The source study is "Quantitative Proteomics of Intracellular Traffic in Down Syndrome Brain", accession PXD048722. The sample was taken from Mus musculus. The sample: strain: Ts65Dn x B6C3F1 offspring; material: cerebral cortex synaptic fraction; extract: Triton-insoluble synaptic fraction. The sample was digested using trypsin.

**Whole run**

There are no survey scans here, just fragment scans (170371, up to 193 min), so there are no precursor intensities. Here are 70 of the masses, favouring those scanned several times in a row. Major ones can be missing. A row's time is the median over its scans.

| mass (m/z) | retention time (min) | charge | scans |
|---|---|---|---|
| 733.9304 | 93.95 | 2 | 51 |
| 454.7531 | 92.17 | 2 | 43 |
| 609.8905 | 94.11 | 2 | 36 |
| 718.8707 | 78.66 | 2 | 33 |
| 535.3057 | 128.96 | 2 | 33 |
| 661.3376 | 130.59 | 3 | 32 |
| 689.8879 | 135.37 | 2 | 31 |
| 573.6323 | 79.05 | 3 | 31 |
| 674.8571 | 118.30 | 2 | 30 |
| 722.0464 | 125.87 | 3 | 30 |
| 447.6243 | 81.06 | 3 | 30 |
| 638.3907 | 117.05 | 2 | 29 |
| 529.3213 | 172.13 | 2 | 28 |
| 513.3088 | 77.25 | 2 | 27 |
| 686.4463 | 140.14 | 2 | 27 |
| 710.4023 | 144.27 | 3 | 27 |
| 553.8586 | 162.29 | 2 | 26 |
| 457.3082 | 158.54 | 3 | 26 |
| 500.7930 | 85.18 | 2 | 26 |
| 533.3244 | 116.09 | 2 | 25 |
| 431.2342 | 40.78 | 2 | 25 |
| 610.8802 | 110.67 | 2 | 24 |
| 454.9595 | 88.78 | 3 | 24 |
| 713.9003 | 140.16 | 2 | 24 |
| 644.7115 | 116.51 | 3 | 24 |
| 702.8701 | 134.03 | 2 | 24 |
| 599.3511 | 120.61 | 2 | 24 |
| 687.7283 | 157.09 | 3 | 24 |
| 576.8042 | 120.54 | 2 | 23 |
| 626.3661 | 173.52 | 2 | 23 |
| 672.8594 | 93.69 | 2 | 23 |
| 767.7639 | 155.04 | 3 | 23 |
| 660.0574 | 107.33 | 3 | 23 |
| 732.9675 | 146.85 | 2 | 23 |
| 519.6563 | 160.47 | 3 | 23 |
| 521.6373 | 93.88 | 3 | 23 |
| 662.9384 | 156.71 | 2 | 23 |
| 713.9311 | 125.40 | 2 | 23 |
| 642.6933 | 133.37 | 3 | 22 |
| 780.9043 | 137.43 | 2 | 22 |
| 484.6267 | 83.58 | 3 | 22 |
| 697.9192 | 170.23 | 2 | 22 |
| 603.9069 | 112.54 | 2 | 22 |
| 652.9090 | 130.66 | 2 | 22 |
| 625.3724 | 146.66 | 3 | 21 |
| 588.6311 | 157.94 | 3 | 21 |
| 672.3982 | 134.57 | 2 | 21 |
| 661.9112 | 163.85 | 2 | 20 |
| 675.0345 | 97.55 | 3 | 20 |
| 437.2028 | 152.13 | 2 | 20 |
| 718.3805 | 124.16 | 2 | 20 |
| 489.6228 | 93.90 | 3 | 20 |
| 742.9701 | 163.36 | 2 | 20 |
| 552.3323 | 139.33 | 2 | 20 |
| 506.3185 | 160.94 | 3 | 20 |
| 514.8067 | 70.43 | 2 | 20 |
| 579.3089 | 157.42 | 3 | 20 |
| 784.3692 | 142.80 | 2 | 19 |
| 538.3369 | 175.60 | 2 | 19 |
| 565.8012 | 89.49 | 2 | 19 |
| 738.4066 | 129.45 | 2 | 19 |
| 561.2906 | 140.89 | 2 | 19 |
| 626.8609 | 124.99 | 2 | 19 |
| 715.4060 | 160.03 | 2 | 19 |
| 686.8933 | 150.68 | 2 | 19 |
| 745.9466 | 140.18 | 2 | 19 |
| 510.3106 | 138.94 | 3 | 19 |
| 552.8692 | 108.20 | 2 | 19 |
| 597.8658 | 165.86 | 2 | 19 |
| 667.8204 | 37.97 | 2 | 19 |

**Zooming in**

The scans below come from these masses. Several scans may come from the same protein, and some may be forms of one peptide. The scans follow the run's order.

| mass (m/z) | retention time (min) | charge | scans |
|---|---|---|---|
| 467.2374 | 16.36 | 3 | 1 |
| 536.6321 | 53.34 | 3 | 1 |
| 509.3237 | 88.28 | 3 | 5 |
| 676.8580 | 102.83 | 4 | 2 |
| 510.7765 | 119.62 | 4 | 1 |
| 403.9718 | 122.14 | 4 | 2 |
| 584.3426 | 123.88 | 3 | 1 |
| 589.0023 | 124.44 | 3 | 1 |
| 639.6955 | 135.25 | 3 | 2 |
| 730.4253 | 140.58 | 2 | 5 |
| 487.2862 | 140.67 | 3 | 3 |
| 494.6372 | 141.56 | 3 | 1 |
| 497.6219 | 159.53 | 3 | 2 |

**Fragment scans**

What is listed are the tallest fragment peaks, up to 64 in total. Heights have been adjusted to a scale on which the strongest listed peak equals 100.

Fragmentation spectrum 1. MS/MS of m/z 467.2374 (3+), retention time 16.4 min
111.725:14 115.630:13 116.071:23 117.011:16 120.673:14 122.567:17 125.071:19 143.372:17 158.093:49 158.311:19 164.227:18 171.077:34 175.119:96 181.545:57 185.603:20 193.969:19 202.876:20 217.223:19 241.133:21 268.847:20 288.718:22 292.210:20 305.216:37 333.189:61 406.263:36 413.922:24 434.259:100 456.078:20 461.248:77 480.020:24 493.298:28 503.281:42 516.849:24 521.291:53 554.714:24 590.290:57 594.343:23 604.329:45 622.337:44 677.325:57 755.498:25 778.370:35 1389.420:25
Fragment assignments: y1 +R = 175.119, y3 +SA = 333.189, y4 +Q = 461.248, y5 +E = 590.290, y6 +S = 677.325, y7 +T = 778.370, b1 +[TMTpro]-E = 434.259, b2 +S = 521.291, b3 +T = 622.337, y1-NH3 = 158.093, b2-H2O = 503.281, b3-H2O = 604.329, a1 = 406.263, a2 = 493.298, a3 = 594.343, whole tag = 305.216
Possible identities:
1) [TMTpro]-ESTTSEQSAR [0.99]
Source protein: ATP synthase F(1) complex subunit gamma, mitochondrial (Atp5f1c, Q91VR2)

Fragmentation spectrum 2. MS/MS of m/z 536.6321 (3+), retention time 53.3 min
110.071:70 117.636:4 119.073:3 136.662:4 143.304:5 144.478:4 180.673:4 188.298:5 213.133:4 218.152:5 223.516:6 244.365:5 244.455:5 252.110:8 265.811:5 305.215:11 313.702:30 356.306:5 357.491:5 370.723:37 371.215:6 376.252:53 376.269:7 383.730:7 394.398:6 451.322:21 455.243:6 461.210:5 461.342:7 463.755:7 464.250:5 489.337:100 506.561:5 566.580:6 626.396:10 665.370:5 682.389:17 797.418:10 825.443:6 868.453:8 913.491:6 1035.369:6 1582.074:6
Fragment assignments: y1 +K[TMTpro] = 451.322, y3 +CQ = 682.389, y4 +D = 797.418, y5 +A = 868.453, b1 +[TMTpro]-A = 376.252, b2 +L = 489.337, b3 +H = 626.396, b3^2+ = 313.702, b4^2+ +N = 370.723, b6^2+ +AD = 463.755, b6-NH3^2+ = 455.243, a2 = 461.342, HN internal = 252.110, imm H = 110.071, whole tag = 305.215
Possible identities:
1) [TMTpro]-ALHNADCQK[TMTpro] [0.99]
Source protein: Pleiotrophin (Ptn, P63089)

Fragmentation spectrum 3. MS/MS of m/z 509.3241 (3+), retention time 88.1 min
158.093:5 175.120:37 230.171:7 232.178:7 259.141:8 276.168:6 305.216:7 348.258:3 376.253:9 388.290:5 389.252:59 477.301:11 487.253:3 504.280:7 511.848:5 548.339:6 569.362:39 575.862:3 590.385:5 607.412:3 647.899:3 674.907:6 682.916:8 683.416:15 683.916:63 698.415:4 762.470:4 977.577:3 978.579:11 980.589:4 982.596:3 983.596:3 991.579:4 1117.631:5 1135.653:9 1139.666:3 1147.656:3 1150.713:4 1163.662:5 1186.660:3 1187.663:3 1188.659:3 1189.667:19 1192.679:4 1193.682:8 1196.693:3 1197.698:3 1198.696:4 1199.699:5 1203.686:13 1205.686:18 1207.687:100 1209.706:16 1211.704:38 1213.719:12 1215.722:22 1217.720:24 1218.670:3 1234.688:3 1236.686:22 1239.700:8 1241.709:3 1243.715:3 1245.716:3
Fragment assignments: y1 +R = 175.120, y2 +T = 276.168, y3 +I = 389.252, y4 +D = 504.280, y7 +TLK[TMTpro] = 1150.713, y7^2+ = 575.862, b1 +[TMTpro]-A = 376.253, b2 +T = 477.301, b3 +L = 590.385, b4^2+ +K[TMTpro] = 511.848, b5^2+ +D = 569.362, y1-NH3 = 158.093, y2-NH3 = 259.141, y4-NH3 = 487.253, a1 = 348.258, TLK[TMTpro]D internal = 762.470, whole tag = 305.216
Possible identities:
1) [TMTpro]-ATLK[TMTpro]DITR [0.99]
Source protein: ATP synthase F(1) complex subunit gamma, mitochondrial (Atp5f1c, Q91VR2)

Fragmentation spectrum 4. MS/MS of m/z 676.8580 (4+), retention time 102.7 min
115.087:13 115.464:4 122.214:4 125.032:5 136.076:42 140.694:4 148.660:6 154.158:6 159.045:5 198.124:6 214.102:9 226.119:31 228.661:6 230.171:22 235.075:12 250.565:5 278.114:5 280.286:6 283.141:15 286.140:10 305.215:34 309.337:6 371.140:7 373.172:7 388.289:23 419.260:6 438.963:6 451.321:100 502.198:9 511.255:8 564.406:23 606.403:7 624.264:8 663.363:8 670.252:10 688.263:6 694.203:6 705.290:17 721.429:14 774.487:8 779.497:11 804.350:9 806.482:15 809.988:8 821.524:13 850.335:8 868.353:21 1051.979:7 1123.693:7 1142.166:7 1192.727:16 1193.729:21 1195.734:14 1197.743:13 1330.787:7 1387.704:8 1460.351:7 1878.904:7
Fragment assignments: y1 +K[TMTpro] = 451.321, y2 +I = 564.406, y4 +TN = 779.497, y5^2+ +K[TMTpro] = 606.403, y7^2+ +DD = 721.429, y9^2+ +GL = 806.482, b3 +LGD = 286.140, b4 +S = 373.172, b7 +M[Oxidation]AN = 705.290, b8 +Y = 868.353, b5-H2O = 502.198, b7-NH3 = 688.263, b8-CH4SO = 804.350, b8-H2O = 850.335, PQG internal = 283.141, PQGLD internal = 511.255, DDK[TMTpro] internal = 663.363, imm Y = 136.076, whole tag = 305.215
Possible identities:
1) LGDSM[Oxidation]ANYPQGLDDK[TMTpro]TNIK[TMTpro] [0.99]
Source protein: Neuritin (Nrn1, Q8CFV4)

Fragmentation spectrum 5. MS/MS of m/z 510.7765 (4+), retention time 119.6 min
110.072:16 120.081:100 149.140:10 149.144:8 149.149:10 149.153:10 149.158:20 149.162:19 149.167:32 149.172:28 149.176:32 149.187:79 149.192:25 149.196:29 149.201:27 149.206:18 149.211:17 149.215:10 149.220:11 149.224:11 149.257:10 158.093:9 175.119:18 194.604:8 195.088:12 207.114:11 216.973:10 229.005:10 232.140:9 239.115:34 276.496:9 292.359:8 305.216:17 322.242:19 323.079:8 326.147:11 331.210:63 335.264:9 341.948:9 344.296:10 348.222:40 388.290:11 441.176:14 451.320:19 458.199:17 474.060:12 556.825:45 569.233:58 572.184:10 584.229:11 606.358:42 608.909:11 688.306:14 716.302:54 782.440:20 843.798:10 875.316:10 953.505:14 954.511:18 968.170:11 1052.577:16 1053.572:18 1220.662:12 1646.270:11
Fragment assignments: y1 +R = 175.119, y2 +G = 232.140, y3 +V = 331.210, y7^2+ = 556.825, y8^2+ +V = 606.358, b2 +TH = 239.115, b3 +S = 326.147, b4 +D = 441.176, b5 +Q = 569.233, b6 +F = 716.302, y1-NH3 = 158.093, a6 = 688.306, SFK[TMTpro]D internal = 782.440, imm H = 110.072, imm F = 120.081, whole tag = 305.216
Possible identities:
1) THSDQFLVSFK[TMTpro]DVGR [0.99]
Source protein: ATP synthase F(1) complex subunit gamma, mitochondrial (Atp5f1c, Q91VR2)

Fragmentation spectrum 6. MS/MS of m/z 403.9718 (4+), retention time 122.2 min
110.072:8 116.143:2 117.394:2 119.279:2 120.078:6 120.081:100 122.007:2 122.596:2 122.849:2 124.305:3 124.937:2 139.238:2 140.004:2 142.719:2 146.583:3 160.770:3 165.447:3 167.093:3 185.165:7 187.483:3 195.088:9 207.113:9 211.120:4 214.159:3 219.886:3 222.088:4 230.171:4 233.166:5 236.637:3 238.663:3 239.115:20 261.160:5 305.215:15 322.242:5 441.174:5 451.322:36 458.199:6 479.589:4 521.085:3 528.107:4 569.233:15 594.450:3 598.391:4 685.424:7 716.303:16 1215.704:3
Relative to scan 5, this peptide measures about 427.22 Da lighter. The peaks in common include scan 5's b2, b4, b5 and b6.
Fragment assignments: y1 +K[TMTpro] = 451.322, y2 +F = 598.391, y3 +S = 685.424, b2 +TH = 239.115, b4 +SD = 441.174, b5 +Q = 569.233, b6 +F = 716.303, a2 = 211.120, FL-CO internal = 233.166, FL internal = 261.160, imm H = 110.072, imm F = 120.081, whole tag = 305.215
Possible identities:
1) THSDQFLVSFK[TMTpro] [0.99]
Source protein: ATP synthase F(1) complex subunit gamma, mitochondrial (Atp5f1c, Q91VR2)

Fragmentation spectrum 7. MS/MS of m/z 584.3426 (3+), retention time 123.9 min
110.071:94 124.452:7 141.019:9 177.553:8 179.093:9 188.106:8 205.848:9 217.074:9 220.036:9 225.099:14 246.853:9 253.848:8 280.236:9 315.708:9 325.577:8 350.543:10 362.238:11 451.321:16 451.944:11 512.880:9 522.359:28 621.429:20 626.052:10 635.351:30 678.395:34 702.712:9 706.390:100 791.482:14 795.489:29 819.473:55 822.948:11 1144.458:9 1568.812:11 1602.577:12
Fragment assignments: y1 +K[TMTpro] = 451.321, y2 +A = 522.359, y3 +V = 621.429, y5 +SS = 795.489, b1 +[TMTpro]-G = 362.238, b4 +LCG = 635.351, b5 +A = 706.390, b6 +I = 819.473, a5 = 678.395, a6 = 791.482, HS internal = 225.099, imm H = 110.071
Possible identities:
1) [TMTpro]-GLCGAIHSSVAK[TMTpro] [0.99]
Source protein: ATP synthase F(1) complex subunit gamma, mitochondrial (Atp5f1c, Q91VR2)

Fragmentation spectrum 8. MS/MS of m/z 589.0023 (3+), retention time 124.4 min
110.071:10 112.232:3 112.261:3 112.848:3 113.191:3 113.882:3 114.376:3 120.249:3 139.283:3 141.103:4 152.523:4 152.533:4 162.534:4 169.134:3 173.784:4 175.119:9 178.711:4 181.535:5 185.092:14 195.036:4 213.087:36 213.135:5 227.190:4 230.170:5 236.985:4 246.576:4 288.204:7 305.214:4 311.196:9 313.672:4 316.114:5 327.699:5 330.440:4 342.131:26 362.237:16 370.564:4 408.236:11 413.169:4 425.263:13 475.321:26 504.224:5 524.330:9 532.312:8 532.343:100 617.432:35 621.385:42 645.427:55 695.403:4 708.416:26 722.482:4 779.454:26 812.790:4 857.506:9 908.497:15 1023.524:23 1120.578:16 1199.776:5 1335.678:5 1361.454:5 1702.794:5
Fragment assignments: y1 +R = 175.119, y2 +L = 288.204, y3 +H = 425.263, y3^2+ = 213.135, y4 +V = 524.330, y5 +P = 621.385, y5^2+ = 311.196, y6 +S = 708.416, y7 +A = 779.454, y8 +E = 908.497, y9 +D = 1023.524, y10 +P = 1120.578, b1 +[TMTpro]-G = 362.237, b2 +L = 475.321, b3 +G = 532.343, b4 +L = 645.427, b6 +PD = 857.506, y3-NH3 = 408.236, a4 = 617.432, SP internal = 185.092, PD internal = 213.087, DEA internal = 316.114, PDE internal = 342.131, PDEA internal = 413.169, imm H = 110.071, whole tag = 305.214
Possible identities:
1) [TMTpro]-GLGLPDEASPVHLR [0.99]
Source protein: Phospholipid phosphatase-related protein type 3 (Plppr3, Q7TPB0)

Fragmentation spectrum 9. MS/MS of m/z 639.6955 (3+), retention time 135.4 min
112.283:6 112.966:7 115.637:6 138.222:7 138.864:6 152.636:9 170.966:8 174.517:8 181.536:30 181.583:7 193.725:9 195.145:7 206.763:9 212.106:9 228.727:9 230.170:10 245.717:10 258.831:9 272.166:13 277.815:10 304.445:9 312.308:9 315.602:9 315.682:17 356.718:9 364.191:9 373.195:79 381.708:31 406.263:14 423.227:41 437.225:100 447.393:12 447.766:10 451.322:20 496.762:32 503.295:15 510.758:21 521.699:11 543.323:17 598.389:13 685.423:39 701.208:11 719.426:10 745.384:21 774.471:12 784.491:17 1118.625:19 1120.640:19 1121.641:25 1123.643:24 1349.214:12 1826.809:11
Compared with scan 6, this peptide measures about 304.21 Da heavier. The peaks in common include that scan's y1, y2 and y3. Shifted by that mass: that scan's b2 to 543.323, b4 to 745.384.
Fragment assignments: y1 +K[TMTpro] = 451.322, y2 +F = 598.389, y3 +S = 685.423, y4 +V = 784.491, b1 +[TMTpro]-T = 406.263, b2 +H = 543.323, b2^2+ = 272.166, b3^2+ +S = 315.682, b4 +D = 745.384, b4^2+ = 373.195, b5^2+ +Q = 437.225, b6^2+ +F = 510.758, b4-H2O^2+ = 364.191
Possible identities:
1) [TMTpro]-THSDQFLVSFK[TMTpro] [0.99]
Source protein: ATP synthase F(1) complex subunit gamma, mitochondrial (Atp5f1c, Q91VR2)

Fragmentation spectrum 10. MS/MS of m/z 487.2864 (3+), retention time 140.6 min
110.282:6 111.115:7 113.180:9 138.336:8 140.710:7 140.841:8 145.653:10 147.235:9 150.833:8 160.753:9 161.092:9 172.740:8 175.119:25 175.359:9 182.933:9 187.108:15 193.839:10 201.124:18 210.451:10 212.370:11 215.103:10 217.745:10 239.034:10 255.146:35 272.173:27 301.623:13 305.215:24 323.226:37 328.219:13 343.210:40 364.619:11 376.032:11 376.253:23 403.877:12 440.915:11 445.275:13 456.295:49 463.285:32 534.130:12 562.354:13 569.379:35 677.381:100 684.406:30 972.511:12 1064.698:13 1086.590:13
Fragment assignments: y1 +R = 175.119, y2 +P = 272.173, y3 +A = 343.210, y4 +L = 456.295, y5 +L = 569.379, y6 +D = 684.406, b1 +[TMTpro]-A = 376.253, b2 +S = 463.285, b3 +V = 562.354, b4 +D = 677.381, y2-NH3 = 255.146, b2-H2O = 445.275, SV internal = 187.108, VD internal = 215.103, whole tag = 305.215
Possible identities:
1) [TMTpro]-ASVDVDLLAPR [0.99]
Source protein: Phospholipid phosphatase-related protein type 3 (Plppr3, Q7TPB0)

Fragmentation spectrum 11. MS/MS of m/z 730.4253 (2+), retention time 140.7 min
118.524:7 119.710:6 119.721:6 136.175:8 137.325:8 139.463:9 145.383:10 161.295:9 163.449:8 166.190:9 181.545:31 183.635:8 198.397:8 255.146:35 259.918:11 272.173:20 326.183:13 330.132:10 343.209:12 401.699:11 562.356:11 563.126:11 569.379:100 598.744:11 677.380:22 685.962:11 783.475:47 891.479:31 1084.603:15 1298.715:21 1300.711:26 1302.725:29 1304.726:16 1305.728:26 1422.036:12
Same neutral mass as scan 10, at another charge and at about the same time. The peaks in common include that scan's b3, b4, y2, y3 and y5.
Fragment assignments: y2 +PR = 272.173, y3 +A = 343.209, y5 +LL = 569.379, y7 +VD = 783.475, y10 +SVD = 1084.603, b3 +[TMTpro]-ASV = 562.356, b4 +D = 677.380, b6 +VD = 891.479, y2-NH3 = 255.146, y3-NH3 = 326.183, DVD internal = 330.132
Possible identities:
1) [TMTpro]-ASVDVDLLAPR [0.99]
Source protein: Phospholipid phosphatase-related protein type 3 (Plppr3, Q7TPB0)

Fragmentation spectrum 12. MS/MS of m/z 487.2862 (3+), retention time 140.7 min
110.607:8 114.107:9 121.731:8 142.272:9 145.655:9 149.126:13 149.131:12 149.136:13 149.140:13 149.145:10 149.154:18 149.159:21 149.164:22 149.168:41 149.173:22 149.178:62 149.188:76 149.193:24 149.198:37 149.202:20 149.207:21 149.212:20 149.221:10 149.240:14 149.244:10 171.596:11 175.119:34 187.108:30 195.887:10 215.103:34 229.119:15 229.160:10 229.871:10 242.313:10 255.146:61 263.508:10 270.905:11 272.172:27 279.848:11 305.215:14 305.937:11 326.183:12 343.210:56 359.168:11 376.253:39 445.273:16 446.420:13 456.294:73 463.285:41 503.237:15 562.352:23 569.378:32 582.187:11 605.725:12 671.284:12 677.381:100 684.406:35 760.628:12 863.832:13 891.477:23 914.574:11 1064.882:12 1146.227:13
The same precursor as scan 10 and at about the same time. The peaks in common include that scan's b3, b4, y1, y2, y3, y4, y5 and y6.
Fragment assignments: y1 +R = 175.119, y2 +P = 272.172, y3 +A = 343.210, y4 +L = 456.294, y5 +L = 569.378, y6 +D = 684.406, b1 +[TMTpro]-A = 376.253, b2 +S = 463.285, b3 +V = 562.352, b4 +D = 677.381, b6 +VD = 891.477, y2-NH3 = 255.146, y3-NH3 = 326.183, b2-H2O = 445.273, SV internal = 187.108, VD internal = 215.103, DL internal = 229.119, whole tag = 305.215
Possible identities:
1) [TMTpro]-ASVDVDLLAPR [0.99]
Source protein: Phospholipid phosphatase-related protein type 3 (Plppr3, Q7TPB0)

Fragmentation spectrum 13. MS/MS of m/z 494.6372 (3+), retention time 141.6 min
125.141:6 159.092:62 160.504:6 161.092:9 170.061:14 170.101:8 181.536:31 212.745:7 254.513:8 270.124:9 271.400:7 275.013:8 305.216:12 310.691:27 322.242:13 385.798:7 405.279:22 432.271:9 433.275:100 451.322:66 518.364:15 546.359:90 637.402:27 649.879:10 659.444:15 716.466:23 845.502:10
Fragment assignments: y1 +K[TMTpro] = 451.322, y2 +W = 637.402, b1 +[TMTpro]-Q = 433.275, b2 +L = 546.359, b3 +I = 659.444, b4 +G = 716.466, b5 +E = 845.502, y2-NH3^2+ = 310.691, a1 = 405.279, a2 = 518.364, imm W = 159.092, whole tag = 305.216
Possible identities:
1) [TMTpro]-QLIGEWK[TMTpro] [0.99]
Source protein: Phospholipid phosphatase-related protein type 3 (Plppr3, Q7TPB0)

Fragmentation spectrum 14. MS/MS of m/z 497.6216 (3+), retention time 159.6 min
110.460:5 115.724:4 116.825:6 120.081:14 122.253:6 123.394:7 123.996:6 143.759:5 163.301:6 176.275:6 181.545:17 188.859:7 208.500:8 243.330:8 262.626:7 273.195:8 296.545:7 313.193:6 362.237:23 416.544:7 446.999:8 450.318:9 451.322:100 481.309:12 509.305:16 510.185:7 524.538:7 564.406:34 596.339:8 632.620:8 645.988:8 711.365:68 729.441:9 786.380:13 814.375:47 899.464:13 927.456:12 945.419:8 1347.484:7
Fragment assignments: y1 +K[TMTpro] = 451.322, y2 +L = 564.406, b1 +[TMTpro]-G = 362.237, b2 +F = 509.305, b3 +S = 596.339, b4 +D = 711.365, b5 +C = 814.375, b6 +L = 927.456, a2 = 481.309, a5 = 786.380, a6 = 899.464, imm F = 120.081
Possible identities:
1) [TMTpro]-GFSDCLLK[TMTpro] [0.99]
Source protein: Neuritin (Nrn1, Q8CFV4)

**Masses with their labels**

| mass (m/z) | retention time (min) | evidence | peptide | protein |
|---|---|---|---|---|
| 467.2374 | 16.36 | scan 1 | [TMTpro]-ESTTSEQSAR | Atp5f1c |
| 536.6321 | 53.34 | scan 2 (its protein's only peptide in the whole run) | [TMTpro]-ALHNADCQK[TMTpro] | Ptn (rests on one peptide) |
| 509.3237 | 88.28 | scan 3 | [TMTpro]-ATLK[TMTpro]DITR | Atp5f1c |
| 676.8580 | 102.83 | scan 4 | LGDSM[Oxidation]ANYPQGLDDK[TMTpro]TNIK[TMTpro] | Nrn1 |
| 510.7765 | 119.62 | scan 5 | THSDQFLVSFK[TMTpro]DVGR | Atp5f1c |
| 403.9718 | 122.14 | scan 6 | THSDQFLVSFK[TMTpro] | Atp5f1c |
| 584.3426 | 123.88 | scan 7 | [TMTpro]-GLCGAIHSSVAK[TMTpro] | Atp5f1c |
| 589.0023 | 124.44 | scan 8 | [TMTpro]-GLGLPDEASPVHLR | Plppr3 |
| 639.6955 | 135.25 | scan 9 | [TMTpro]-THSDQFLVSFK[TMTpro] | Atp5f1c |
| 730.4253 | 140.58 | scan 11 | [TMTpro]-ASVDVDLLAPR | Plppr3 |
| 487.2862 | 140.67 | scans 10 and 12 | [TMTpro]-ASVDVDLLAPR | Plppr3 |
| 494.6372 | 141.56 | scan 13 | [TMTpro]-QLIGEWK[TMTpro] | Plppr3 |
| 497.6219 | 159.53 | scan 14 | [TMTpro]-GFSDCLLK[TMTpro] | Nrn1 |

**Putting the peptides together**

- Scans 1, 3, 5, 6, 7 and 9: 5 peptides of ATP synthase F(1) complex subunit gamma, mitochondrial (Atp5f1c, Q91VR2). These scans cover residues 26-33, 101-112, 144-158 and 244-253 of its 298 residues.
- Scans 4 and 14: 2 peptides of Neuritin (Nrn1, Q8CFV4). These scans cover residues 37-63 of its 142 residues.
- Scans 8, 10, 11, 12 and 13: 3 peptides of Phospholipid phosphatase-related protein type 3 (Plppr3, Q7TPB0). These scans cover residues 350-360, 404-410 and 418-431 of its 716 residues.